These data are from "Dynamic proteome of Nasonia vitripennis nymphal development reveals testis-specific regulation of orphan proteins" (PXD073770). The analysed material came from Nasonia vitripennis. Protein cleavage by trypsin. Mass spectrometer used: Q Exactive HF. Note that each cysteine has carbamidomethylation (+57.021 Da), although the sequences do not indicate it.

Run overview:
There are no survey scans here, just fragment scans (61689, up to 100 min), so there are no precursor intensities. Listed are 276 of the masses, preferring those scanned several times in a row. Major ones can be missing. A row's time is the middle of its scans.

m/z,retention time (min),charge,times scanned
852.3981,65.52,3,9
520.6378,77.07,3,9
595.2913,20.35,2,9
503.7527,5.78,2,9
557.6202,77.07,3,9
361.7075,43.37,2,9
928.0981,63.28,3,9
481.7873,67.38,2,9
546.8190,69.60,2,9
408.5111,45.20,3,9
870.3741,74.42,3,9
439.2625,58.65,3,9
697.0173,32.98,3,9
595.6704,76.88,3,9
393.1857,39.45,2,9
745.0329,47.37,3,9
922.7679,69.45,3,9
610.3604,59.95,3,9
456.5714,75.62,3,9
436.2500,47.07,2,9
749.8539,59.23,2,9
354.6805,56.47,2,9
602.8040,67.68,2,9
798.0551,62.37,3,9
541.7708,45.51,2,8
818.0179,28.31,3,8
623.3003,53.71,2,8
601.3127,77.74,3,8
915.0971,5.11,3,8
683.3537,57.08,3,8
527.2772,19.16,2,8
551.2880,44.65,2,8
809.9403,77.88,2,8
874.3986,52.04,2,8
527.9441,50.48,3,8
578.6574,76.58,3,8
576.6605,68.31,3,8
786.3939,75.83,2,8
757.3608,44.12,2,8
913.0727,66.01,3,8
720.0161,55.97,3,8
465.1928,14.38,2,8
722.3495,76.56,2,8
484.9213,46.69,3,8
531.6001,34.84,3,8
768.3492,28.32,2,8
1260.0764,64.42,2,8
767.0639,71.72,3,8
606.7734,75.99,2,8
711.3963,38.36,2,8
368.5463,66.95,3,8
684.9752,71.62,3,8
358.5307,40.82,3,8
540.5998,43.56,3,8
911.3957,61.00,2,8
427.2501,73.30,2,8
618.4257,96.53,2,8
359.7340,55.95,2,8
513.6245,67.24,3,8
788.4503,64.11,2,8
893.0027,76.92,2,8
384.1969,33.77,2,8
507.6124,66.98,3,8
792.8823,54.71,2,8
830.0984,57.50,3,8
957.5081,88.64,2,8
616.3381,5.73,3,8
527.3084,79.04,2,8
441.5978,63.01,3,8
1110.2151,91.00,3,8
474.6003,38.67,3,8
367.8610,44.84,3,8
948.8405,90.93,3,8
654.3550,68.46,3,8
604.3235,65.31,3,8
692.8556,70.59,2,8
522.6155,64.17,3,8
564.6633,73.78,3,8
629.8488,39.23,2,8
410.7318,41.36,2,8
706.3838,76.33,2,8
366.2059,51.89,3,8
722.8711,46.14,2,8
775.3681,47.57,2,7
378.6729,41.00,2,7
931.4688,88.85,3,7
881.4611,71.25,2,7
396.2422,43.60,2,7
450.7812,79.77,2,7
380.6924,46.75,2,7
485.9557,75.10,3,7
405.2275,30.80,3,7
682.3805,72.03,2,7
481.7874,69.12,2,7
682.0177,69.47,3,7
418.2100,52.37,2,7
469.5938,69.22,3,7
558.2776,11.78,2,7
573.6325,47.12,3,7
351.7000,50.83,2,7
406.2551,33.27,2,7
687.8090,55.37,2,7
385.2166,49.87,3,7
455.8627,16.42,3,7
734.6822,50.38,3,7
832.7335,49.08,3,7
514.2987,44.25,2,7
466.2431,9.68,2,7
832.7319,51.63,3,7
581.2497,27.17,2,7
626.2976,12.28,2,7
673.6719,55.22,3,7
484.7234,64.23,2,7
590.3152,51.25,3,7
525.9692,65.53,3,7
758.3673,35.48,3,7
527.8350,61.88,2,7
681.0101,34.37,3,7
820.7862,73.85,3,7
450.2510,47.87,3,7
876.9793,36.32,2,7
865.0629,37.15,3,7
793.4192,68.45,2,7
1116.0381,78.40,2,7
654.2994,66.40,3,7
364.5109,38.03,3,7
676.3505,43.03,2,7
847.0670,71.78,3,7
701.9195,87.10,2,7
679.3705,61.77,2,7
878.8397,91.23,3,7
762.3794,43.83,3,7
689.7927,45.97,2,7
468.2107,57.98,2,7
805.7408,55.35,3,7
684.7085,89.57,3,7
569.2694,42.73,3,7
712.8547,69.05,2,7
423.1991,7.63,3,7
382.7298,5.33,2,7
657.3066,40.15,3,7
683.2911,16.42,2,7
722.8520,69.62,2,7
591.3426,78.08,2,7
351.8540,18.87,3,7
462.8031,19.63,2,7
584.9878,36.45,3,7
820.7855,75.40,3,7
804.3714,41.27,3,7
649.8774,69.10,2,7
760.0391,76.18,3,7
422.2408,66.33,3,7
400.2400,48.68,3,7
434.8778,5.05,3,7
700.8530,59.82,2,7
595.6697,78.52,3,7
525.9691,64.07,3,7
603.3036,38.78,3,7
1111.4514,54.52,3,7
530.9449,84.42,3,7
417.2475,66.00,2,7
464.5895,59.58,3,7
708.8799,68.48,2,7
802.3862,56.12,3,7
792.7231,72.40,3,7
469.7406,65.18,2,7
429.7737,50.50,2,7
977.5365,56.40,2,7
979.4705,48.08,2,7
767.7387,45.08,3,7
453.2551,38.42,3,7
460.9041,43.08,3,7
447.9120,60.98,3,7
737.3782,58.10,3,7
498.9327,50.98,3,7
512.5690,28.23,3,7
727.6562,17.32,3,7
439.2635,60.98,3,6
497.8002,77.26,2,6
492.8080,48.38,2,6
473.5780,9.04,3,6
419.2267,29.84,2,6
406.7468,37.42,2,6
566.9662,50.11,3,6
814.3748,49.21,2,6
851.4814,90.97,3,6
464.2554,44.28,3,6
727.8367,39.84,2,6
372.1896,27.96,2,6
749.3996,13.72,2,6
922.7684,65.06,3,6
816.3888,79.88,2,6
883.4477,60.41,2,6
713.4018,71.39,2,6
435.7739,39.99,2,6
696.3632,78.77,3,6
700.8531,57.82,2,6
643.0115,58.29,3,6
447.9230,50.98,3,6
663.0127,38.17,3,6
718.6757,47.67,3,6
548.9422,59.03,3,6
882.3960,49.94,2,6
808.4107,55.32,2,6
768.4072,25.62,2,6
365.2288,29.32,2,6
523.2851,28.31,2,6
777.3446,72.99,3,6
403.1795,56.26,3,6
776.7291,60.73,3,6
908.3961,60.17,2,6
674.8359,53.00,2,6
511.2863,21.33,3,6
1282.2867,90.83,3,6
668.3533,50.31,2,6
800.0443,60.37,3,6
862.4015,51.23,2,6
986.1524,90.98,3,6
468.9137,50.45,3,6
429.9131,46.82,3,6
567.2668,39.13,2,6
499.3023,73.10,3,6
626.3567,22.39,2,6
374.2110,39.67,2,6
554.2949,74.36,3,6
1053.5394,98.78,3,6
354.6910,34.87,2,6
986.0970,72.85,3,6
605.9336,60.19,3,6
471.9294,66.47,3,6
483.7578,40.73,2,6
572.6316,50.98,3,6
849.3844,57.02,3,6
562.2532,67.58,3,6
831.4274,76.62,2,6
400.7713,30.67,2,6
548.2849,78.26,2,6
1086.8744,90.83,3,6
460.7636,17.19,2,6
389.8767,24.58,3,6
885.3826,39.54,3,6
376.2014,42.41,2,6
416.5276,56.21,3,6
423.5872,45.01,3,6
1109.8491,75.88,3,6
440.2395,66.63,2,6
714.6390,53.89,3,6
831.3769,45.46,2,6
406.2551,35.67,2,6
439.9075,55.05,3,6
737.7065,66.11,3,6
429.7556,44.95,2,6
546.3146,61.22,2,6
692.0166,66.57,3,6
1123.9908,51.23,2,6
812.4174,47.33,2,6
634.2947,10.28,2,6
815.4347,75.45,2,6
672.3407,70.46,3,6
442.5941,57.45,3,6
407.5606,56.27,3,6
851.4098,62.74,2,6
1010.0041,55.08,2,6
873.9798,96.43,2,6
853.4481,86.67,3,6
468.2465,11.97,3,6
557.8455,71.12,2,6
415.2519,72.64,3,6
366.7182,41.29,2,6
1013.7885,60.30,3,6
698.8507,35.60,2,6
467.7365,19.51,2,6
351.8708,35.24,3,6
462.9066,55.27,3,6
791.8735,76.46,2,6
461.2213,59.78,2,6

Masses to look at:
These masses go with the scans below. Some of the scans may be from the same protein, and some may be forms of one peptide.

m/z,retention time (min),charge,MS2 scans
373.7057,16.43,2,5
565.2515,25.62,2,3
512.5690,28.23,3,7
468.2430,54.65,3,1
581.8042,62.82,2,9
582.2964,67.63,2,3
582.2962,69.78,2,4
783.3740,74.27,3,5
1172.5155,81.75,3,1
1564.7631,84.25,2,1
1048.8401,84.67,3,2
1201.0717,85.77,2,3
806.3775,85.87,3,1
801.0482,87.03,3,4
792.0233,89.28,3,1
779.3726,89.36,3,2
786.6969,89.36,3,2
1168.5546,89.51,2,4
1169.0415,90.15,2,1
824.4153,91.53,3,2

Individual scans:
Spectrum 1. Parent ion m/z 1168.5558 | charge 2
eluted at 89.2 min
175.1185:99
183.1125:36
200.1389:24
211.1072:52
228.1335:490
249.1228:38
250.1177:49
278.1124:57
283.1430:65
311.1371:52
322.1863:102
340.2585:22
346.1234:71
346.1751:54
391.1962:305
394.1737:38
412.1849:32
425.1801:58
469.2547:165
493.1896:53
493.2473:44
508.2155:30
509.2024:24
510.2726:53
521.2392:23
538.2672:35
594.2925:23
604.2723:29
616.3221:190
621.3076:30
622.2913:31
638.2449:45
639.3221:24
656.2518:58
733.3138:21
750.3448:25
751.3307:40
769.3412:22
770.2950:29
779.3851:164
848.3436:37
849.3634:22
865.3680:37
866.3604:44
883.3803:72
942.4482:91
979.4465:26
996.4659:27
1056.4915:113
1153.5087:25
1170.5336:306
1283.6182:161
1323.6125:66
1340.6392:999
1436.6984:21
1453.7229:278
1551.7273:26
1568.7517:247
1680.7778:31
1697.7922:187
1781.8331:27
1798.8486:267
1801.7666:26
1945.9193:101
Match: LNYFTEDIGLNNYYFFFR (98%)
Protein: Uncharacterized protein (100118565, A0A7M6UW47)
Assignments: 175.1185 (y1) | 200.1389 (a2) | 211.1072 (b2-NH3) | 228.1335 (b2) | 249.1228 (int. FT) | 250.1177 (int. NY-CO) | 278.1124 (int. NY) | 283.1430 (int. YF-CO) | 311.1371 (int. YF) | 322.1863 (y2) | 346.1234 (int. TED) | 391.1962 (b3) | 394.1737 (int. YFT-H2O) | 412.1849 (int. YFT) | 425.1801 (int. NYF) | 469.2547 (y3) | 493.1896 (int. FTED) | 510.2726 (a4) | 521.2392 (b4-NH3) | 538.2672 (b4) | 616.3221 (y4) | 621.3076 (b5-H2O) | 622.2913 (b5-NH3) | 750.3448 (b6-H2O) | 751.3307 (b6-NH3) | 779.3851 (y5) | 865.3680 (b7-H2O) | 866.3604 (b7-NH3) | 883.3803 (b7) | 942.4482 (y6) | 979.4465 (b8-NH3) | 996.4659 (b8) | 1056.4915 (y7) | 1153.5087 (y8-NH3) | 1170.5336 (y8) | 1283.6182 (y9) | 1323.6125 (y10-NH3) | 1340.6392 (y10) | 1436.6984 (y11-NH3) | 1453.7229 (y11) | 1551.7273 (y12-NH3) | 1568.7517 (y12) | 1680.7778 (y13-NH3) | 1697.7922 (y13) | 1798.8486 (y14) | 1945.9193 (y15)

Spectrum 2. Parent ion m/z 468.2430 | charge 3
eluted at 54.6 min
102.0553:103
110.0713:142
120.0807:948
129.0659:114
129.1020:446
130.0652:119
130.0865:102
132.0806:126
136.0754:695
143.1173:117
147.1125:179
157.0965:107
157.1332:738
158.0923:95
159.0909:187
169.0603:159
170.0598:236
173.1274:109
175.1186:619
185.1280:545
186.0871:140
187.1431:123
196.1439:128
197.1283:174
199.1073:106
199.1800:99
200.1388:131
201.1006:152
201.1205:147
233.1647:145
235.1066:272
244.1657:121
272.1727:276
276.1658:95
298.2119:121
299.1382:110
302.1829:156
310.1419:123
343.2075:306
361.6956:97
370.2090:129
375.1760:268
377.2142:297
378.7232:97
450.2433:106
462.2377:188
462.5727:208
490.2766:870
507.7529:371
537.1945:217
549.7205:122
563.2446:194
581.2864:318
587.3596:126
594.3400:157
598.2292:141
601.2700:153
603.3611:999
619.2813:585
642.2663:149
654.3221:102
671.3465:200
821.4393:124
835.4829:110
Match: QLFN[Deamidated]RYYLER (65%); else something unlisted (35%)
Protein: Uncharacterized protein (100118565, A0A7M6UW47), if the peptide is right
Assignments: 102.0553 (E immonium) | 120.0807 (F immonium) | 136.0754 (Y immonium) | 158.0923 (y1-NH3) | 175.1186 (y1) | 450.2433 (y6++) | 462.2377 (prec-H2O+++) | 462.5727 (prec-NH3+++) | 507.7529 (y7++) | 581.2864 (y8++)

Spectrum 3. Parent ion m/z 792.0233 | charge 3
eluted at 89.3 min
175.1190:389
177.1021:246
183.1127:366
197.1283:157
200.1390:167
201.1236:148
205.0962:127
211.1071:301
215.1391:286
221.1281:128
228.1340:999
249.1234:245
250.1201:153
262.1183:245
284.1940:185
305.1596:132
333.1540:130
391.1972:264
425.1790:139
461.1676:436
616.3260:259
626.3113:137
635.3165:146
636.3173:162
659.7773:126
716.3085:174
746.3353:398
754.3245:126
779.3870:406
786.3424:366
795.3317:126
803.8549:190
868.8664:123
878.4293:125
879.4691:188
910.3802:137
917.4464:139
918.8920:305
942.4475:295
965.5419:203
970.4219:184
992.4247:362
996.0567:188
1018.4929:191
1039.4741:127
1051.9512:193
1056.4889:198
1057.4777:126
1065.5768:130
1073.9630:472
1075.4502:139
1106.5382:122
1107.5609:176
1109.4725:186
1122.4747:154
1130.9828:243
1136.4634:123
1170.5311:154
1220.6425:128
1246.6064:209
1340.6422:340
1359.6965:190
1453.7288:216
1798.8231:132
Compared with scan 1, the neutral mass is about 37.95 Da heavier. Shared peaks include that scan's y1, y4, y5, y6, y7, y8, y10 and y11.
Match: LNYFTEDIGLNNYYFFFR with a potassium ion in place of a proton (+37.956 Da); the site is not settled (90%)
Protein: Uncharacterized protein (100118565, A0A7M6UW47)
Assignments: 175.1190 (y1) | 200.1390 (a2) | 211.1071 (b2-NH3) | 221.1281 (int. FT-CO) | 228.1340 (b2) | 249.1234 (int. FT) | 284.1940 (int. IGL) | 305.1596 (y2-NH3) | 391.1972 (b3) | 425.1790 (int. NYF) | 616.3260 (y4) | 716.3085 (y16+++) | 754.3245 (y17+++) | 779.3870 (y5) | 786.3424 (prec-NH3+++) | 795.3317 (y12-NH3++) | 803.8549 (y12++) | 910.3802 (y14-NH3++) | 918.8920 (y14++) | 942.4475 (y6) | 992.4247 (y15++) | 1039.4741 (y7-NH3) | 1056.4889 (y7) | 1073.9630 (y16++) | 1122.4747 (y17-NH3++) | 1130.9828 (y17++) | 1170.5311 (y8) | 1340.6422 (y10) | 1453.7288 (y11)

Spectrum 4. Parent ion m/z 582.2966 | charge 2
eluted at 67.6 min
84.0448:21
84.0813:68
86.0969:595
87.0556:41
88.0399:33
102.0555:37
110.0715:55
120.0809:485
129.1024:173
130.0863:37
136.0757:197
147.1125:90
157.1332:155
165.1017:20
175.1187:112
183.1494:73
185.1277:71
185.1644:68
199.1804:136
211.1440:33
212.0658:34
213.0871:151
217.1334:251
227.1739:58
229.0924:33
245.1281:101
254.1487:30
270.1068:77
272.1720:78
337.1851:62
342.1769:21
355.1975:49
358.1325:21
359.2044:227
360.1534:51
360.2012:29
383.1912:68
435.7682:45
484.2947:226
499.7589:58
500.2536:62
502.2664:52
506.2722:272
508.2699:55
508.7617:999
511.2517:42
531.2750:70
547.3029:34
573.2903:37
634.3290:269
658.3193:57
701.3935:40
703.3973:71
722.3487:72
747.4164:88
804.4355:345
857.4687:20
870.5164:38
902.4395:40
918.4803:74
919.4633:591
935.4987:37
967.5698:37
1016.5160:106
Match: FPN[Deamidated]GLQFPSR (99%)
Protein: Uncharacterized protein (100118565, A0A7M6UW47)
Assignments: 84.0448 (Q-NH3 immonium) | 86.0969 (L/I immonium) | 120.0809 (F immonium) | 175.1187 (y1) | 213.0871 (int. PN[Deamidated]) | 217.1334 (a2) | 245.1281 (b2) | 270.1068 (int. PN[Deamidated]G) | 342.1769 (y3-NH3) | 359.2044 (y3) | 360.1534 (b3) | 383.1912 (int. PN[Deamidated]GL) | 499.7589 (y9-H2O++) | 500.2536 (y9-NH3++) | 506.2722 (y4) | 508.7617 (y9++) | 511.2517 (int. PN[Deamidated]GLQ) | 573.2903 (prec-H2O++) | 634.3290 (y5) | 658.3193 (b6) | 747.4164 (y6) | 804.4355 (y7) | 902.4395 (b8) | 919.4633 (y8) | 1016.5160 (y9)

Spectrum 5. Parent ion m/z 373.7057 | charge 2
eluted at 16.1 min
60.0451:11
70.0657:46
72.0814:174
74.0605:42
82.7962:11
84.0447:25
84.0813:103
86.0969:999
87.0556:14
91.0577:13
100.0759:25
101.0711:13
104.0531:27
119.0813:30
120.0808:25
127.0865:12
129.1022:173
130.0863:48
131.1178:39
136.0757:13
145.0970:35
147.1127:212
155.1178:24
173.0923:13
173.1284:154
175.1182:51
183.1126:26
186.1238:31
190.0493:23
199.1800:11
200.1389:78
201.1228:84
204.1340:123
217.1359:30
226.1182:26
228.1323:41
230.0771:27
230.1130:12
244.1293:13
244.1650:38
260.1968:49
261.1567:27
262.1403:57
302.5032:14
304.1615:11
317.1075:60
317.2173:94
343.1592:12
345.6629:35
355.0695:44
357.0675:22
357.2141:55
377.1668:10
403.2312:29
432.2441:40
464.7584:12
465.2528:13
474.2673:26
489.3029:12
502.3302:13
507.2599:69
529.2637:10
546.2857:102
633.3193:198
Match: LSNDLGK (99%)
Protein: Uncharacterized protein (100118565, A0A7M6UW47)
Assignments: 60.0451 (S immonium) | 84.0813 (K-NH3 immonium) | 86.0969 (L/I immonium) | 87.0556 (N immonium) | 129.1022 (y1-H2O) | 130.0863 (y1-NH3) | 147.1127 (y1) | 173.1284 (a2) | 183.1126 (b2-H2O) | 186.1238 (y2-H2O) | 201.1228 (b2) | 204.1340 (y2) | 230.0771 (int. ND) | 317.1075 (int. SND) | 317.2173 (y3) | 343.1592 (int. NDL) | 432.2441 (y4) | 529.2637 (y5-NH3) | 546.2857 (y5) | 633.3193 (y6)

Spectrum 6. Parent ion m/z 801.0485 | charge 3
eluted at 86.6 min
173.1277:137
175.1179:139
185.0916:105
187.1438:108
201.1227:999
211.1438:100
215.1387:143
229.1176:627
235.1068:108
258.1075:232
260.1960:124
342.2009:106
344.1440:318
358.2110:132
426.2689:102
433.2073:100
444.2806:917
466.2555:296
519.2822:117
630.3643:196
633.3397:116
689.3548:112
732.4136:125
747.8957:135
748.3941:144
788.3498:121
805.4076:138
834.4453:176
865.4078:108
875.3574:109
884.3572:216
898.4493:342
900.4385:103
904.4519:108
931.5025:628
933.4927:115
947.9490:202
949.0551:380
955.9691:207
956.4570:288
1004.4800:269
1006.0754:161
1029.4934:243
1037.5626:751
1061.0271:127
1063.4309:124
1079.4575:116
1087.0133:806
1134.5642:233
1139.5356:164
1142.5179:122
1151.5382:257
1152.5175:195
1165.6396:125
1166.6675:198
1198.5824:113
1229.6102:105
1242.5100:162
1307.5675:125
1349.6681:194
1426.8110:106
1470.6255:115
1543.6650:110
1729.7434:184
Match: VEDFDWDRPFYPGFWPSLK (99%)
Protein: Uncharacterized protein (100118565, A0A7M6UW47)
Assignments: 185.0916 (int. PS) | 201.1227 (a2) | 229.1176 (b2) | 260.1960 (y2) | 344.1440 (b3) | 426.2689 (y4-H2O) | 444.2806 (y4) | 466.2555 (y8++) | 630.3643 (y5) | 747.8957 (y12++) | 748.3941 (y12++ isotope) | 805.4076 (y13++) | 834.4453 (y7) | 898.4493 (y14++) | 931.5025 (y8) | 955.9691 (y15++) | 1029.4934 (y16++) | 1063.4309 (b8) | 1087.0133 (y17++) | 1142.5179 (y18-H2O++) | 1151.5382 (y18++) | 1307.5675 (b10) | 1470.6255 (b11)

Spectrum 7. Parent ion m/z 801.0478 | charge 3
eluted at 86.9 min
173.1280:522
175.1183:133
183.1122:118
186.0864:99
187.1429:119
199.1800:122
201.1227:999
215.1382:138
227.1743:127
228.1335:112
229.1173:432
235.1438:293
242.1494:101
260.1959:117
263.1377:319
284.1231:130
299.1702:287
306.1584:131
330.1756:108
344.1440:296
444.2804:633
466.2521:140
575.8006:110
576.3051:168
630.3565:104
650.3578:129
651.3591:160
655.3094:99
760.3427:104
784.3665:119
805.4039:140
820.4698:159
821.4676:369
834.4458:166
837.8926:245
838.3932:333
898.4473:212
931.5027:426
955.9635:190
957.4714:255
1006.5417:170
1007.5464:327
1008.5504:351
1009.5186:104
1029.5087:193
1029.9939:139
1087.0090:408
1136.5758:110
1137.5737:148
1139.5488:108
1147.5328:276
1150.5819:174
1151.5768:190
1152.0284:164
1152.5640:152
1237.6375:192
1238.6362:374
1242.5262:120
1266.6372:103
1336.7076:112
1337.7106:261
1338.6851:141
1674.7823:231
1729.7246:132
The same precursor as scan 6 and at about the same time. Shared peaks include scan 6's y5, y7, y8, y8++, y13++, y14++, y15++ and y17++.
Match: VEDFDWDRPFYPGFWPSLK (99%)
Protein: Uncharacterized protein (100118565, A0A7M6UW47)
Assignments: 201.1227 (a2) | 229.1173 (b2) | 260.1959 (y2) | 344.1440 (b3) | 444.2804 (y4) | 466.2521 (y8++) | 630.3565 (y5) | 805.4039 (y13++) | 834.4458 (y7) | 898.4473 (y14++) | 931.5027 (y8) | 955.9635 (y15++) | 1087.0090 (y17++) | 1338.6851 (y11)

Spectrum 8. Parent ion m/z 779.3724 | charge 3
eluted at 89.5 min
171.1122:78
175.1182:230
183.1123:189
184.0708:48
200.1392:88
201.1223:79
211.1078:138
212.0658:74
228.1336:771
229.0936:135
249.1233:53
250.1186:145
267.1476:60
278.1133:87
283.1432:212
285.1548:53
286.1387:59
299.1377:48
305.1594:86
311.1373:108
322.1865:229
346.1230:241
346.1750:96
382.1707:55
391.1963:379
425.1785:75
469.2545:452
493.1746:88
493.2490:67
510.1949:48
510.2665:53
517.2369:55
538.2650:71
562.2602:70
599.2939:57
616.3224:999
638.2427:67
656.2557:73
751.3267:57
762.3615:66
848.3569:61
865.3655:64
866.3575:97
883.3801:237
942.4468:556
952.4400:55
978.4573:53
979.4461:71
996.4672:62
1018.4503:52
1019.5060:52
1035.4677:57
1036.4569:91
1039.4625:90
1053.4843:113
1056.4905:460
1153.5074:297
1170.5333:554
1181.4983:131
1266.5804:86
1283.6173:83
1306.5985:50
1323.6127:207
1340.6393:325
The same neutral mass as scan 1, in a different charge state and at about the same time. The peaks in common include that scan's y2, y3, y4, y6, y7, y8, y9 and y10.
Match: LNYFTEDIGLNNYYFFFR (99%)
Protein: Uncharacterized protein (100118565, A0A7M6UW47)
Assignments: 171.1122 (int. IG) | 175.1182 (y1) | 200.1392 (a2) | 211.1078 (b2-NH3) | 228.1336 (b2) | 229.0936 (int. NN) | 249.1233 (int. FT) | 250.1186 (int. NY-CO) | 278.1133 (int. NY) | 283.1432 (int. YF-CO) | 285.1548 (int. GLN) | 286.1387 (int. DIG) | 305.1594 (y2-NH3) | 311.1373 (int. YF) | 322.1865 (y2) | 346.1230 (int. TED) | 391.1963 (b3) | 425.1785 (int. NYF) | 469.2545 (y3) | 510.2665 (a4) | 538.2650 (b4) | 599.2939 (y4-NH3) | 616.3224 (y4) | 751.3267 (b6-NH3) | 762.3615 (y5-NH3) | 865.3655 (b7-H2O) | 866.3575 (b7-NH3) | 883.3801 (b7) | 942.4468 (y6) | 978.4573 (b8-H2O) | 979.4461 (b8-NH3) | 996.4672 (b8) | 1035.4677 (b9-H2O) | 1036.4569 (b9-NH3) | 1039.4625 (y7-NH3) | 1053.4843 (b9) | 1056.4905 (y7) | 1153.5074 (y8-NH3) | 1170.5333 (y8) | 1266.5804 (y9-NH3) | 1283.6173 (y9) | 1323.6127 (y10-NH3) | 1340.6393 (y10)

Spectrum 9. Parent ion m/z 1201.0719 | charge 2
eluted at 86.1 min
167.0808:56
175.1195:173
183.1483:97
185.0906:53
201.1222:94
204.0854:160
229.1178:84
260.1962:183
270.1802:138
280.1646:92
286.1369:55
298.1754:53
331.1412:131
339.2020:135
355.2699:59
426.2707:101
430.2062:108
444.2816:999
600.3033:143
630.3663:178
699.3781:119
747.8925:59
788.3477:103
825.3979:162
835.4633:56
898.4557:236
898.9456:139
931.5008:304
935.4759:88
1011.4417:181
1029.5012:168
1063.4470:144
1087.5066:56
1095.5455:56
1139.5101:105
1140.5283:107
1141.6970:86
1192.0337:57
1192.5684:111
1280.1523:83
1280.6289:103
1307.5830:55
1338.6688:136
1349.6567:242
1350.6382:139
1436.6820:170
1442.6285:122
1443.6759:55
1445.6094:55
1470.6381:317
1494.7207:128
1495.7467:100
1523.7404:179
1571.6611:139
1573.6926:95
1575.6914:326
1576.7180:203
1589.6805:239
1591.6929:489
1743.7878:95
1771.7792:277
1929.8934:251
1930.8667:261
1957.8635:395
The same neutral mass as scan 6, at another charge and at about the same time. The peaks in common include that scan's b11, y2, y4, y5, y8, y12++, y14++ and y16++.
Match: VEDFDWDRPFYPGFWPSLK (99%)
Protein: Uncharacterized protein (100118565, A0A7M6UW47)
Assignments: 201.1222 (a2) | 229.1178 (b2) | 260.1962 (y2) | 280.1646 (int. PSL-H2O) | 298.1754 (int. PSL) | 426.2707 (y4-H2O) | 444.2816 (y4) | 630.3663 (y5) | 747.8925 (y12++) | 898.4557 (y14++) | 931.5008 (y8) | 1029.5012 (y16++) | 1063.4470 (b8) | 1192.5684 (prec-NH3++) | 1307.5830 (b10) | 1338.6688 (y11) | 1470.6381 (b11) | 1743.7878 (a14) | 1771.7792 (b14) | 1957.8635 (b15)

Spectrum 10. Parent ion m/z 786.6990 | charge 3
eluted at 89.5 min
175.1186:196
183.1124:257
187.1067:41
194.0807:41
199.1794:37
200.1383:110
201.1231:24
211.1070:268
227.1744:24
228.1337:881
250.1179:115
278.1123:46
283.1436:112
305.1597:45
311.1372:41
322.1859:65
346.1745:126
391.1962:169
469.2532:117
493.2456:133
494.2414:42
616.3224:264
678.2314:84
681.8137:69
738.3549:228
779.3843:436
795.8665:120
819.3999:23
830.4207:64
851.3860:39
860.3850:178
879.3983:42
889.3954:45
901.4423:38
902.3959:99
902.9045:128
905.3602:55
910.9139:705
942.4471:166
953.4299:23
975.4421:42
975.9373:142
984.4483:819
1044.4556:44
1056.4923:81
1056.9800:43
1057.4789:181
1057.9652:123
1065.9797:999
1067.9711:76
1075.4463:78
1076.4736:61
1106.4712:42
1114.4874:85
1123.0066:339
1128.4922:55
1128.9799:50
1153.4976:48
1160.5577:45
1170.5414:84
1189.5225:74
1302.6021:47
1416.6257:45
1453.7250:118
Compared with scan 1, this peptide measures about 21.98 Da heavier. Shared peaks include scan 1's y2, y3, y4, y5, y6, y7, y8 and y11. Moved by the same mass: scan 1's b7 to 905.3602.
Match: LNYFTEDIGLNNYYFFFR with a sodium ion in place of a proton (+21.982 Da) (unlocalised) (90%)
Protein: Uncharacterized protein (100118565, A0A7M6UW47)
Assignments: 175.1186 (y1) | 200.1383 (a2) | 211.1070 (b2-NH3) | 228.1337 (b2) | 250.1179 (int. NY-CO) | 278.1123 (int. NY) | 283.1436 (int. YF-CO) | 305.1597 (y2-NH3) | 311.1372 (int. YF) | 322.1859 (y2) | 391.1962 (b3) | 469.2532 (y3) | 616.3224 (y4) | 779.3843 (y5) | 795.8665 (y12++) | 851.3860 (y13-H2O++) | 860.3850 (y13++) | 902.3959 (y14-NH3++) | 902.9045 (y14-NH3++ isotope) | 905.3602 (b7) | 910.9139 (y14++) | 942.4471 (y6) | 975.4421 (y15-H2O++) | 975.9373 (y15-NH3++) | 984.4483 (y15++) | 1056.4923 (y7) | 1056.9800 (y16-H2O++) | 1065.9797 (y16++) | 1114.4874 (y17-NH3++) | 1123.0066 (y17++) | 1153.4976 (y8-NH3) | 1170.5414 (y8) | 1302.6021 (b11) | 1416.6257 (b12) | 1453.7250 (y11)

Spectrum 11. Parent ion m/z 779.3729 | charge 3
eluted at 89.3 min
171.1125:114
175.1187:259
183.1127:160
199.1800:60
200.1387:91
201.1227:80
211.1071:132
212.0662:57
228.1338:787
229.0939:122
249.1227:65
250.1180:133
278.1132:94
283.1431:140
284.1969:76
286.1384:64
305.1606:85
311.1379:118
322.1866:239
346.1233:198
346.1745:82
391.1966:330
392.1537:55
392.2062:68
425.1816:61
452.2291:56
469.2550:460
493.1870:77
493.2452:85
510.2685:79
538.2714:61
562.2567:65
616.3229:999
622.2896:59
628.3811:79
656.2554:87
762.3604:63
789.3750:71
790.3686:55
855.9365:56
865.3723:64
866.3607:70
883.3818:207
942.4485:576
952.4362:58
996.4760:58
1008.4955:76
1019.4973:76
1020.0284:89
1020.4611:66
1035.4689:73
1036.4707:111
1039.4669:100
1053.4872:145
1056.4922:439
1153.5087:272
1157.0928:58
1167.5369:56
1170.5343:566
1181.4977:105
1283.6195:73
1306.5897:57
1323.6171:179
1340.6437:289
Same neutral mass as scan 1, in a different charge state and at about the same time. The peaks in common include that scan's y2, y3, y4, y6, y7, y8, y9 and y10.
Match: LNYFTEDIGLNNYYFFFR (99%)
Protein: Uncharacterized protein (100118565, A0A7M6UW47)
Assignments: 171.1125 (int. IG) | 175.1187 (y1) | 200.1387 (a2) | 211.1071 (b2-NH3) | 228.1338 (b2) | 229.0939 (int. NN) | 249.1227 (int. FT) | 250.1180 (int. NY-CO) | 278.1132 (int. NY) | 283.1431 (int. YF-CO) | 284.1969 (int. IGL) | 286.1384 (int. DIG) | 305.1606 (y2-NH3) | 311.1379 (int. YF) | 322.1866 (y2) | 346.1233 (int. TED) | 391.1966 (b3) | 392.1537 (int. NNY) | 425.1816 (int. NYF) | 452.2291 (y3-NH3) | 469.2550 (y3) | 616.3229 (y4) | 622.2896 (b5-NH3) | 762.3604 (y5-NH3) | 865.3723 (b7-H2O) | 866.3607 (b7-NH3) | 883.3818 (b7) | 942.4485 (y6) | 1035.4689 (b9-H2O) | 1039.4669 (y7-NH3) | 1053.4872 (b9) | 1056.4922 (y7) | 1153.5087 (y8-NH3) | 1170.5343 (y8) | 1283.6195 (y9) | 1323.6171 (y10-NH3) | 1340.6437 (y10)

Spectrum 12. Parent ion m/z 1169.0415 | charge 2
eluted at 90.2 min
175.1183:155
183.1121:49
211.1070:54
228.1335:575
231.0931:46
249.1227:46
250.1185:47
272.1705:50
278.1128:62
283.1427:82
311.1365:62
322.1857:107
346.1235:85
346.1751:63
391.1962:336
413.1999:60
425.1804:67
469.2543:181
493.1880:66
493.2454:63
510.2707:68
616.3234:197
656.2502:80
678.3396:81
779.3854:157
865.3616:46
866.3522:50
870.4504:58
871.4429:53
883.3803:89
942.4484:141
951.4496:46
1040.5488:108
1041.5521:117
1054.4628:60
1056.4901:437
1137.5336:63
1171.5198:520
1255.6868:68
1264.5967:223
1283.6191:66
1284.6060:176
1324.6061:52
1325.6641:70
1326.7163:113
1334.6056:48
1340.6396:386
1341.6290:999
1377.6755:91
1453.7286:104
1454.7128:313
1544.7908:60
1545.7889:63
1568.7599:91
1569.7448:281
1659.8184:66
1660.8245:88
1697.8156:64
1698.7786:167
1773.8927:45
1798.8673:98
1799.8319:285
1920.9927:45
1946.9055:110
Compared with scan 1, the neutral mass is about 0.97 Da heavier. The peaks in common include scan 1's b7, y1, y2, y3, y4, y5, y6 and y7. Shifted by that mass: that scan's y8 to 1171.5198, y9 to 1284.6060, y10 to 1341.6290, y11 to 1454.7128, y12 to 1569.7448.
Match: LNYFTEDIGLN[Deamidated]NYYFFFR (98%)
Protein: Uncharacterized protein (100118565, A0A7M6UW47)
Assignments: 175.1183 (y1) | 211.1070 (b2-NH3) | 228.1335 (b2) | 249.1227 (int. FT) | 250.1185 (int. NY-CO) | 278.1128 (int. NY) | 283.1427 (int. YF-CO) | 311.1365 (int. YF) | 322.1857 (y2) | 346.1235 (int. TED) | 391.1962 (b3) | 425.1804 (int. NYF) | 469.2543 (y3) | 493.1880 (int. FTED) | 616.3234 (y4) | 779.3854 (y5) | 866.3522 (b7-NH3) | 883.3803 (b7) | 942.4484 (y6) | 1056.4901 (y7) | 1171.5198 (y8) | 1284.6060 (y9) | 1324.6061 (y10-NH3) | 1341.6290 (y10) | 1454.7128 (y11) | 1569.7448 (y12) | 1698.7786 (y13) | 1799.8319 (y14) | 1946.9055 (y15)

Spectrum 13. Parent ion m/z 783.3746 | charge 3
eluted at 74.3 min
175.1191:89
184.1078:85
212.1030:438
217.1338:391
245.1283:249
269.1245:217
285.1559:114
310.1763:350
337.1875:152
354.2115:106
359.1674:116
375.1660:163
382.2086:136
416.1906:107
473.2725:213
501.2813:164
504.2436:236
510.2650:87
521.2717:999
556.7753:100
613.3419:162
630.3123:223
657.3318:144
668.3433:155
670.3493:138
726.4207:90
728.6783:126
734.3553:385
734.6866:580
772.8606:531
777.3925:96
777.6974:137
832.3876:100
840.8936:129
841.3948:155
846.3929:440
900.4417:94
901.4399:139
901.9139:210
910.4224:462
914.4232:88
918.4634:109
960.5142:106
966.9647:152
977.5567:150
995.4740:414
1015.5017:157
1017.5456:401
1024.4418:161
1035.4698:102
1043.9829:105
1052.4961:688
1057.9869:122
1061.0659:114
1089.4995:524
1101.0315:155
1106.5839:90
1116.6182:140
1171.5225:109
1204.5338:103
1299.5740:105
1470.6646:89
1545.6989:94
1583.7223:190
Match: FPNGLQFPSRN[Deamidated]GNSYFPNYK (95%)
Protein: Uncharacterized protein (100118565, A0A7M6UW47)
Assignments: 184.1078 (int. PN-CO) | 212.1030 (int. PN) | 217.1338 (a2) | 245.1283 (b2) | 269.1245 (int. PNG) | 285.1559 (int. NGL) | 310.1763 (y2) | 359.1674 (b3) | 375.1660 (int. PNY) | 382.2086 (int. PNGL) | 416.1906 (b4) | 504.2436 (y4-NH3) | 510.2650 (int. PNGLQ) | 521.2717 (y4) | 630.3123 (b11++) | 657.3318 (b6) | 668.3433 (y5) | 734.3553 (y19+++) | 734.6866 (y19+++ isotope) | 772.8606 (y13++) | 777.6974 (prec-NH3+++) | 840.8936 (b15++) | 841.3948 (b15++ isotope) | 846.3929 (y14++) | 901.9139 (y15-NH3++) | 910.4224 (y15++) | 914.4232 (b16++) | 966.9647 (y16++) | 995.4740 (y17++) | 1043.9829 (y18-NH3++) | 1052.4961 (y18++) | 1089.4995 (y9) | 1101.0315 (y19++) | 1204.5338 (y10)

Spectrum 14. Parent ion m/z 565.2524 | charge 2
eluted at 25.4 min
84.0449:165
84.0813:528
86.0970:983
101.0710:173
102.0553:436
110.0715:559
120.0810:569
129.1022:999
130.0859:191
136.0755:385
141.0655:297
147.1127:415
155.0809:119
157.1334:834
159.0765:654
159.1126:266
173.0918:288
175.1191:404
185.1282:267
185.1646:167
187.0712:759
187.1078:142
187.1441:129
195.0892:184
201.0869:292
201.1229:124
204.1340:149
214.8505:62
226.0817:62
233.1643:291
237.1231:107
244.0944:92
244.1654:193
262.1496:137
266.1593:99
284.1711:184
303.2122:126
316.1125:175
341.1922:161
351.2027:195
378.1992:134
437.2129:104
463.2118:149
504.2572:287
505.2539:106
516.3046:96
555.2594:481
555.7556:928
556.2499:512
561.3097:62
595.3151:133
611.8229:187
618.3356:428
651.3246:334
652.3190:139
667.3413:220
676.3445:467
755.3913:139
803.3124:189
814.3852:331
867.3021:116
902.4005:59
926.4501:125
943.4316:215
Match: GEEYFYGHK (99%)
Protein: Uncharacterized protein (100118565, A0A7M6UW47)
Assignments: 84.0449 (E-H2O immonium) | 84.0813 (K-NH3 immonium) | 102.0553 (E immonium) | 110.0715 (H immonium) | 120.0810 (F immonium) | 129.1022 (y1-H2O) | 130.0859 (y1-NH3) | 136.0755 (Y immonium) | 147.1127 (y1) | 159.0765 (a2) | 187.0712 (b2) | 266.1593 (y2-H2O) | 284.1711 (y2) | 316.1125 (b3) | 341.1922 (y3) | 463.2118 (y7-H2O++) | 504.2572 (y4) | 556.2499 (prec-H2O++) | 651.3246 (y5) | 814.3852 (y6) | 943.4316 (y7)

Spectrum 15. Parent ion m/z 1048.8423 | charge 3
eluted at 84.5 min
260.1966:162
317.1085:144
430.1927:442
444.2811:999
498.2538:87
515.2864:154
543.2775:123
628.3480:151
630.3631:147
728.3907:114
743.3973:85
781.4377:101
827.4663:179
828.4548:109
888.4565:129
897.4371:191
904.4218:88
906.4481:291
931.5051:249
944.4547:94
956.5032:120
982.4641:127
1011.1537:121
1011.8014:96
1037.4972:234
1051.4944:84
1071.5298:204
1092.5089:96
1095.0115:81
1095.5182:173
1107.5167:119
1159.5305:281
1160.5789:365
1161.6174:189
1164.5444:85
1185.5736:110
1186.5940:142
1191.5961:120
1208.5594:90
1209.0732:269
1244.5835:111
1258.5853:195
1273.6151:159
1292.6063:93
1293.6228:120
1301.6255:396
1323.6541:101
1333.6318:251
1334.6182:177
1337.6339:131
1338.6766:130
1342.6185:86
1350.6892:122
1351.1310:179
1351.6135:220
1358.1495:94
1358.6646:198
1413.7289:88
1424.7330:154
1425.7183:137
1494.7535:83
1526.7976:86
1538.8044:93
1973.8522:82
Match: LSNDLGKVEDFDW[Oxidation]DRPFYPGFWPSLK (35%); else something unlisted (65%)
Protein: Uncharacterized protein (100118565, A0A7M6UW47), if the peptide is right
Assignments: 260.1966 (y2) | 317.1085 (int. SND) | 430.1927 (b4) | 444.2811 (y4) | 515.2864 (a5) | 543.2775 (b5) | 630.3631 (y5) | 728.3907 (b7) | 827.4663 (b8) | 897.4371 (y14-H2O++) | 906.4481 (y14++) | 931.5051 (y8) | 956.5032 (b9) | 1011.1537 (y25+++) | 1037.4972 (y16++) | 1071.5298 (b10) | 1095.0115 (y17++) | 1095.5182 (y17++ isotope) | 1107.5167 (b18++) | 1159.5305 (y18++) | 1209.0732 (y19++) | 1292.6063 (y21-H2O++) | 1301.6255 (y21++) | 1333.6318 (b12) | 1338.6766 (y11) | 1342.6185 (b22-NH3++) | 1351.1310 (b22++) | 1358.1495 (y22++)

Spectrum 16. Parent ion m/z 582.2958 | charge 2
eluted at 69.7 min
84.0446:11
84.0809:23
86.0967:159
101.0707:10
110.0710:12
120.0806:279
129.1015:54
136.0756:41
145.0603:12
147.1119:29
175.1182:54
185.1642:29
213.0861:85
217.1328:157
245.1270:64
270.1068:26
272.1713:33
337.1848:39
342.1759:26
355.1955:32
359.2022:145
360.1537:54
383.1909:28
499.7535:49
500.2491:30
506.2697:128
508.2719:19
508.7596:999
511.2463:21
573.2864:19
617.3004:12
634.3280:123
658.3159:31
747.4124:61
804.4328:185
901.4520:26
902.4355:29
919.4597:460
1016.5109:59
The same precursor as scan 4, but 2 min later. The peaks in common include that scan's y3, y4, y5, y6, y7, y8, y9 and y9++.
Match: FPN[Deamidated]GLQFPSR (99%)
Protein: Uncharacterized protein (100118565, A0A7M6UW47)
Assignments: 84.0446 (Q-NH3 immonium) | 86.0967 (L/I immonium) | 101.0707 (Q immonium) | 120.0806 (F immonium) | 175.1182 (y1) | 213.0861 (int. PN[Deamidated]) | 217.1328 (a2) | 245.1270 (b2) | 270.1068 (int. PN[Deamidated]G) | 342.1759 (y3-NH3) | 359.2022 (y3) | 360.1537 (b3) | 383.1909 (int. PN[Deamidated]GL) | 499.7535 (y9-H2O++) | 500.2491 (y9-NH3++) | 506.2697 (y4) | 508.7596 (y9++) | 511.2463 (int. PN[Deamidated]GLQ) | 573.2864 (prec-H2O++) | 617.3004 (y5-NH3) | 634.3280 (y5) | 658.3159 (b6) | 747.4124 (y6) | 804.4328 (y7) | 901.4520 (y8-H2O) | 902.4355 (b8) | 919.4597 (y8) | 1016.5109 (y9)

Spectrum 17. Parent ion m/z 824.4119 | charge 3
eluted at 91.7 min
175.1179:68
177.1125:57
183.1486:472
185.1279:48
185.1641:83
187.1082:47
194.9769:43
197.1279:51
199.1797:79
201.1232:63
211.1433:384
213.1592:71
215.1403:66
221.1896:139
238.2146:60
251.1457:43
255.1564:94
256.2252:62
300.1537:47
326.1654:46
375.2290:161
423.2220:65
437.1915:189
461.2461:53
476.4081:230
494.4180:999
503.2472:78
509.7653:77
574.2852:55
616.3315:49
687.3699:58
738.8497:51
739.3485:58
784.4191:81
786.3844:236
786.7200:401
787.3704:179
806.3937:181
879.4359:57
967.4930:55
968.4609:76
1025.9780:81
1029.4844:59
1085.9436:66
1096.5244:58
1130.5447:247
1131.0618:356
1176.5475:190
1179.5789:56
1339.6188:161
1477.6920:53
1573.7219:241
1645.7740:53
Match: no peptide assigned

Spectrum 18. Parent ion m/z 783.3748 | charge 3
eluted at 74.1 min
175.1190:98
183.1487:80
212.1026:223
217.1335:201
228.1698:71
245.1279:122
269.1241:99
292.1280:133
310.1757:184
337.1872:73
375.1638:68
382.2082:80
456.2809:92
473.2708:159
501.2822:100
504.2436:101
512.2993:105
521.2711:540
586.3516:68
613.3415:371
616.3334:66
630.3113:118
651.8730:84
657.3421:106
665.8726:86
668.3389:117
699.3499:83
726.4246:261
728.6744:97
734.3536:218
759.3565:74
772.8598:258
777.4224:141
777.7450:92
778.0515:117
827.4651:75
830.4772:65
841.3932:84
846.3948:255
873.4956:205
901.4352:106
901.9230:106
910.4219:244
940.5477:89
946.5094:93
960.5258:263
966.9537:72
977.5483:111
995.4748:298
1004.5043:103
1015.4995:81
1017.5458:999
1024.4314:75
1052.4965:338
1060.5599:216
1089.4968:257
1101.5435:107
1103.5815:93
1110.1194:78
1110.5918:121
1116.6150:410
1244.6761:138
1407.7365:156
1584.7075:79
Same precursor as scan 13 and at about the same time. Shared peaks include scan 13's y5, y9, y13++, y14++, y15++, y17++, y18++ and y19+++.
Match: FPNGLQFPSRN[Deamidated]GNSYFPNYK (95%)
Protein: Uncharacterized protein (100118565, A0A7M6UW47)
Assignments: 217.1335 (a2) | 245.1279 (b2) | 269.1241 (int. PNG) | 310.1757 (y2) | 375.1638 (int. PNY) | 382.2082 (int. PNGL) | 504.2436 (y4-NH3) | 521.2711 (y4) | 630.3113 (b11++) | 668.3389 (y5) | 734.3536 (y19+++) | 759.3565 (b14++) | 772.8598 (y13++) | 846.3948 (y14++) | 910.4219 (y15++) | 995.4748 (y17++) | 1052.4965 (y18++) | 1089.4968 (y9)

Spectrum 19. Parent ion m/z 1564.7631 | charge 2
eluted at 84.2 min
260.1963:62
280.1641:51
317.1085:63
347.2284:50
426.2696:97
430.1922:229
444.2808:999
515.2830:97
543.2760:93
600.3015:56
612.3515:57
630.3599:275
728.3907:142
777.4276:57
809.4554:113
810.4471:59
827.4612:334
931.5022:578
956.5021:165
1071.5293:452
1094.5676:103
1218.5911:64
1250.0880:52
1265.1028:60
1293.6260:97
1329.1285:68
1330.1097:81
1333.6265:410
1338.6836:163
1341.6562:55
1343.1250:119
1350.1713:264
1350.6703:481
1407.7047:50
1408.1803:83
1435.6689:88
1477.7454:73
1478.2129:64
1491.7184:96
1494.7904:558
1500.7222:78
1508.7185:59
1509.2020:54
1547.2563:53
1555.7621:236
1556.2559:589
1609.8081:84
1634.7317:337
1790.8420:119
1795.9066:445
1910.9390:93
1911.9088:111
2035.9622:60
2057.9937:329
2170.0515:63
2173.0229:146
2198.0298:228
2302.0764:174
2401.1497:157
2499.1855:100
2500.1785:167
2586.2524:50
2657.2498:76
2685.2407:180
Relative to scan 9, this peptide measures about 727.38 Da heavier. Recurring here: scan 9's y2, y4, y5, y8 and y11. Moved by the same mass: that scan's b2 to 956.5021 (b9 here), b8 to 1790.8420 (b15 here), b11 to 2198.0298 (b18 here), b14 to 2499.1855 (b21 here), b15 to 2685.2407 (b22 here).
Match: LSNDLGKVEDFDWDRPFYPGFWPSLK (99%)
Protein: Uncharacterized protein (100118565, A0A7M6UW47)
Assignments: 260.1963 (y2) | 317.1085 (int. SND) | 347.2284 (y3) | 426.2696 (y4-H2O) | 430.1922 (b4) | 444.2808 (y4) | 515.2830 (a5) | 543.2760 (b5) | 600.3015 (b6) | 612.3515 (y5-H2O) | 630.3599 (y5) | 728.3907 (b7) | 777.4276 (y6) | 809.4554 (b8-H2O) | 810.4471 (b8-NH3) | 827.4612 (b8) | 931.5022 (y8) | 956.5021 (b9) | 1071.5293 (b10) | 1094.5676 (y9) | 1218.5911 (b11) | 1250.0880 (b21++) | 1265.1028 (y20++) | 1293.6260 (y21++) | 1333.6265 (b12) | 1338.6836 (y11) | 1341.6562 (y22-NH3++) | 1343.1250 (b22++) | 1350.1713 (y22++) | 1350.6703 (y22++ isotope) | 1477.7454 (y12-NH3) | 1491.7184 (b25++) | 1494.7904 (y12) | 1555.7621 (prec-H2O++) | 1556.2559 (prec-NH3++) | 1609.8081 (y13) | 1634.7317 (b14) | 1790.8420 (b15) | 1795.9066 (y14) | 1910.9390 (y15) | 2057.9937 (y16) | 2173.0229 (y17) | 2198.0298 (b18) | 2302.0764 (y18) | 2401.1497 (y19) | 2499.1855 (b21) | 2500.1785 (b21 isotope) | 2586.2524 (y21) | 2657.2498 (a22) | 2685.2407 (b22)

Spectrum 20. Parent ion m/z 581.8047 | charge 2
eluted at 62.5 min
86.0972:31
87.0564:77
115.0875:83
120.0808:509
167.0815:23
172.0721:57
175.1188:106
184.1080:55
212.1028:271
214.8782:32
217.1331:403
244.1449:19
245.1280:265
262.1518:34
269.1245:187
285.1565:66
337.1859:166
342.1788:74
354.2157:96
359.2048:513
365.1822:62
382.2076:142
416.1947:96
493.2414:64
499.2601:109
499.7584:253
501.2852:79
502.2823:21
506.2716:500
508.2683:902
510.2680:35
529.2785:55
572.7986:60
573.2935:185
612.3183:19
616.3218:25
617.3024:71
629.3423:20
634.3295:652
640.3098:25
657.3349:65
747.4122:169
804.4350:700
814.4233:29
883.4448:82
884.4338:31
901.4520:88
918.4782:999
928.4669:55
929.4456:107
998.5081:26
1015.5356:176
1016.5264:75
Relative to scan 16, this peptide measures about 0.98 Da lighter. The peaks in common include that scan's b2, y1, y3, y4, y5, y6 and y7. Moved by the same mass, divided by the ion's charge: scan 16's b6 to 657.3349, b8 to 901.4520, y8 to 918.4782, y9 to 1015.5356, y9++ to 508.2683.
Match: FPNGLQFPSR (99%)
Protein: Uncharacterized protein (100118565, A0A7M6UW47)
Assignments: 86.0972 (L/I immonium) | 87.0564 (N immonium) | 120.0808 (F immonium) | 172.0721 (int. NG) | 175.1188 (y1) | 184.1080 (int. PN-CO) | 212.1028 (int. PN) | 217.1331 (a2) | 245.1280 (b2) | 262.1518 (y2) | 269.1245 (int. PNG) | 285.1565 (int. NGL) | 342.1788 (y3-NH3) | 359.2048 (y3) | 382.2076 (int. PNGL) | 416.1947 (b4) | 499.2601 (y9-H2O++) | 499.7584 (y9-NH3++) | 501.2852 (a5) | 506.2716 (y4) | 508.2683 (y9++) | 510.2680 (int. PNGLQ) | 529.2785 (b5) | 572.7986 (prec-H2O++) | 573.2935 (prec-NH3++) | 616.3218 (y5-H2O) | 617.3024 (y5-NH3) | 629.3423 (a6) | 634.3295 (y5) | 640.3098 (b6-NH3) | 657.3349 (b6) | 747.4122 (y6) | 804.4350 (y7) | 883.4448 (b8-H2O) | 884.4338 (b8-NH3) | 901.4520 (b8) | 918.4782 (y8) | 998.5081 (y9-NH3) | 1015.5356 (y9)

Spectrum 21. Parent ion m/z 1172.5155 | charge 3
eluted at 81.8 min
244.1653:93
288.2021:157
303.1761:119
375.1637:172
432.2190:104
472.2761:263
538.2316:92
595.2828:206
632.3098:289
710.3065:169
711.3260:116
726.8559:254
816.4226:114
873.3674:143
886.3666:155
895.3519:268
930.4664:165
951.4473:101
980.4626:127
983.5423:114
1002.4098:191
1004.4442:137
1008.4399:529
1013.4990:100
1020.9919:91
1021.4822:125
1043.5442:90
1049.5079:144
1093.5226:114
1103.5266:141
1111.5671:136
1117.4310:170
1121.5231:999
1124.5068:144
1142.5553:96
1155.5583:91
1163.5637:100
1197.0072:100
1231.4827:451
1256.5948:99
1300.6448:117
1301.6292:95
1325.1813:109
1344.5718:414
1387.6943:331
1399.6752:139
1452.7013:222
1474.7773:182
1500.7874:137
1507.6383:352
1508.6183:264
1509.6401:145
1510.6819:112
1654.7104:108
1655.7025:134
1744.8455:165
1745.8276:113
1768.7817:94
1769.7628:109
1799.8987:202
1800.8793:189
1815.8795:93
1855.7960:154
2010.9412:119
Match: HSAGYDTYILPYNYSNFYLNDEYDYEQR via the M+2 peak (95%)
Protein: Uncharacterized protein (100118565, A0A7M6UW47)
Assignments: 303.1761 (y2) | 375.1637 (int. PYN) | 432.2190 (y3) | 538.2316 (int. PYNY) | 595.2828 (y4) | 710.3065 (y5) | 873.3674 (y6) | 895.3519 (b8) | 1002.4098 (y7) | 1008.4399 (b9) | 1093.5226 (a10) | 1103.5266 (b10-H2O) | 1117.4310 (y8) | 1121.5231 (b10) | 1197.0072 (y18++) | 1231.4827 (y9) | 1344.5718 (y10) | 1507.6383 (y11) | 1654.7104 (y12) | 1655.7025 (y12 isotope) | 1855.7960 (y14)

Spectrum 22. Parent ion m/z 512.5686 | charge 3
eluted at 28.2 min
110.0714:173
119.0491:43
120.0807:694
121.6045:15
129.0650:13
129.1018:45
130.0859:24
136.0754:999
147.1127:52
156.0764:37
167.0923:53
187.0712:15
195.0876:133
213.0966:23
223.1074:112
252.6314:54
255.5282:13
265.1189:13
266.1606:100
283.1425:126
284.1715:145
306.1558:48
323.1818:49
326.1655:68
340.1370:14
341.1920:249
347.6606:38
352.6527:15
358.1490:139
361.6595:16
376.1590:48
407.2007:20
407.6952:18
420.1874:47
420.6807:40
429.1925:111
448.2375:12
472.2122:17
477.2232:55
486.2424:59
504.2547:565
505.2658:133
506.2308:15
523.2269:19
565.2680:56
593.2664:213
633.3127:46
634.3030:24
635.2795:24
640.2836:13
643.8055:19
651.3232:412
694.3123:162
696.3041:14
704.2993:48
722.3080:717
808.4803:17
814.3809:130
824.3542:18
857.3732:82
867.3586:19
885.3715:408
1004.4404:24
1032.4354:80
Against scan 14, this peptide measures about 406.19 Da heavier. Recurring here: scan 14's y1, y2, y3, y4, y5 and y6. Moved by the same mass: that scan's b2 to 593.2664 (b5 here), b3 to 722.3080 (b6 here).
Match: SYRGEEYFYGHK (99%)
Protein: Uncharacterized protein (100118565, A0A7M6UW47)
Assignments: 110.0714 (H immonium) | 120.0807 (F immonium) | 129.1018 (y1-H2O) | 130.0859 (y1-NH3) | 136.0754 (Y immonium) | 147.1127 (y1) | 167.0923 (int. GH-CO) | 187.0712 (int. GE) | 195.0876 (int. GH) | 223.1074 (a2) | 252.6314 (y4++) | 266.1606 (y2-H2O) | 284.1715 (y2) | 323.1818 (y3-H2O) | 326.1655 (y5++) | 341.1920 (y3) | 352.6527 (b6-H2O++) | 358.1490 (int. YGH) | 361.6595 (b6++) | 407.2007 (b3) | 407.6952 (y6++) | 472.2122 (y7++) | 486.2424 (y4-H2O) | 504.2547 (y4) | 506.2308 (int. YRGE) | 565.2680 (a5) | 593.2664 (b5) | 634.3030 (y5-NH3) | 651.3232 (y5) | 694.3123 (a6) | 704.2993 (b6-H2O) | 722.3080 (b6) | 814.3809 (y6) | 857.3732 (a7) | 867.3586 (b7-H2O) | 885.3715 (b7) | 1004.4404 (a8) | 1032.4354 (b8)

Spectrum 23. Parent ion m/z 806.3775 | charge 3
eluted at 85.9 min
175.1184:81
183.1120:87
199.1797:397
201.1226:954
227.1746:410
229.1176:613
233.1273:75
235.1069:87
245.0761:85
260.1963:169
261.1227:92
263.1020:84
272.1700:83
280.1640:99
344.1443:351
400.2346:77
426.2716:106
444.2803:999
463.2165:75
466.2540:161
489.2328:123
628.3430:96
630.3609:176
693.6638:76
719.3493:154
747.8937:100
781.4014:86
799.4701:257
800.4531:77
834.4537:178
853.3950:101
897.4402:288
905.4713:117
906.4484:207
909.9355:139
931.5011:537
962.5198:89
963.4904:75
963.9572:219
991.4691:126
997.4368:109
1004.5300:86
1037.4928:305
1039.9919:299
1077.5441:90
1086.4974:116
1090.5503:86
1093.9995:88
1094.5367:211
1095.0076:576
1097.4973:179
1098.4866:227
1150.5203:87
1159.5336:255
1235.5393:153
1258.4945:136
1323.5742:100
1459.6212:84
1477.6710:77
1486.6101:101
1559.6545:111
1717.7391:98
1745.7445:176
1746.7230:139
Compared with scan 9, this peptide measures about 15.98 Da heavier. Recurring here: that scan's b2, y2, y4, y5, y8 and y12++. Shifted by that mass, divided by the ion's charge: scan 9's b10 to 1323.5742, b11 to 1486.6101, y14++ to 906.4484, y16++ to 1037.4928.
Match: VEDFDW[Oxidation]DRPFYPGFWPSLK (70%); else something unlisted (30%)
Protein: Uncharacterized protein (100118565, A0A7M6UW47), if the peptide is right
Assignments: 201.1226 (a2) | 229.1176 (b2) | 233.1273 (int. YP-CO) | 235.1069 (int. DF-CO) | 245.0761 (int. ED) | 260.1963 (y2) | 261.1227 (int. YP) | 263.1020 (int. DF) | 344.1443 (b3) | 426.2716 (y4-H2O) | 444.2803 (y4) | 466.2540 (y8++) | 630.3609 (y5) | 747.8937 (y12++) | 834.4537 (y7) | 897.4402 (y14-H2O++) | 906.4484 (y14++) | 931.5011 (y8) | 963.9572 (y15++) | 1037.4928 (y16++) | 1077.5441 (y9-NH3) | 1086.4974 (y17-NH3++) | 1095.0076 (y17++) | 1150.5203 (y18-H2O++) | 1159.5336 (y18++) | 1323.5742 (b10) | 1486.6101 (b11)

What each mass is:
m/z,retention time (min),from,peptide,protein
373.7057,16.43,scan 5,LSNDLGK,Uncharacterized protein (A0A7M6UW47)
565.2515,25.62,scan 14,GEEYFYGHK,Uncharacterized protein (A0A7M6UW47)
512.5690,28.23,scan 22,SYRGEEYFYGHK,Uncharacterized protein (A0A7M6UW47)
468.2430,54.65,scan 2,QLFN[Deamidated]RYYLER (uncertain),"Uncharacterized protein (A0A7M6UW47), if the peptide is right"
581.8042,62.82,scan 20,FPNGLQFPSR,Uncharacterized protein (A0A7M6UW47)
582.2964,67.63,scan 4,FPN[Deamidated]GLQFPSR,Uncharacterized protein (A0A7M6UW47)
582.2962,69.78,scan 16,FPN[Deamidated]GLQFPSR,Uncharacterized protein (A0A7M6UW47)
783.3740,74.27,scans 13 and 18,FPNGLQFPSRN[Deamidated]GNSYFPNYK,Uncharacterized protein (A0A7M6UW47)
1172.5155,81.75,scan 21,HSAGYDTYILPYNYSNFYLNDEYDYEQR via the M+2 peak,Uncharacterized protein (A0A7M6UW47)
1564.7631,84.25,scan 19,LSNDLGKVEDFDWDRPFYPGFWPSLK,Uncharacterized protein (A0A7M6UW47)
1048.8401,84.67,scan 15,LSNDLGKVEDFDW[Oxidation]DRPFYPGFWPSLK (only a guess),"Uncharacterized protein (A0A7M6UW47), if the peptide is right"
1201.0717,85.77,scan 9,VEDFDWDRPFYPGFWPSLK,Uncharacterized protein (A0A7M6UW47)
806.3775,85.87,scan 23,VEDFDW[Oxidation]DRPFYPGFWPSLK (uncertain),"Uncharacterized protein (A0A7M6UW47), if the peptide is right"
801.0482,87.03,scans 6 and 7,VEDFDWDRPFYPGFWPSLK,Uncharacterized protein (A0A7M6UW47)
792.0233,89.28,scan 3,"LNYFTEDIGLNNYYFFFR and a potassium ion in place of a proton (+37.956 Da), position not fixed by the fragments",Uncharacterized protein (A0A7M6UW47)
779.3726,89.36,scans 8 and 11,LNYFTEDIGLNNYYFFFR,Uncharacterized protein (A0A7M6UW47)
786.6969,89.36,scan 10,LNYFTEDIGLNNYYFFFR + a sodium ion in place of a proton (+21.982 Da) (site open),Uncharacterized protein (A0A7M6UW47)
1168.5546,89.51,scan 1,LNYFTEDIGLNNYYFFFR,Uncharacterized protein (A0A7M6UW47)
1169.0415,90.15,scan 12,LNYFTEDIGLN[Deamidated]NYYFFFR,Uncharacterized protein (A0A7M6UW47)
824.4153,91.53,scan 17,unlabelled,-

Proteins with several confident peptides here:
- Scans 1, 3, 4, 5, 6, 7, 8, 9, 10, 11, 12, 13, 14, 16, 18, 19, 20, 21 and 22: 9 peptides of Uncharacterized protein (100118565, A0A7M6UW47). These scans cover residues 191-236, 253-264 and 275-320 of its 683 residues. Scans 2, 15 and 23 may belong here too.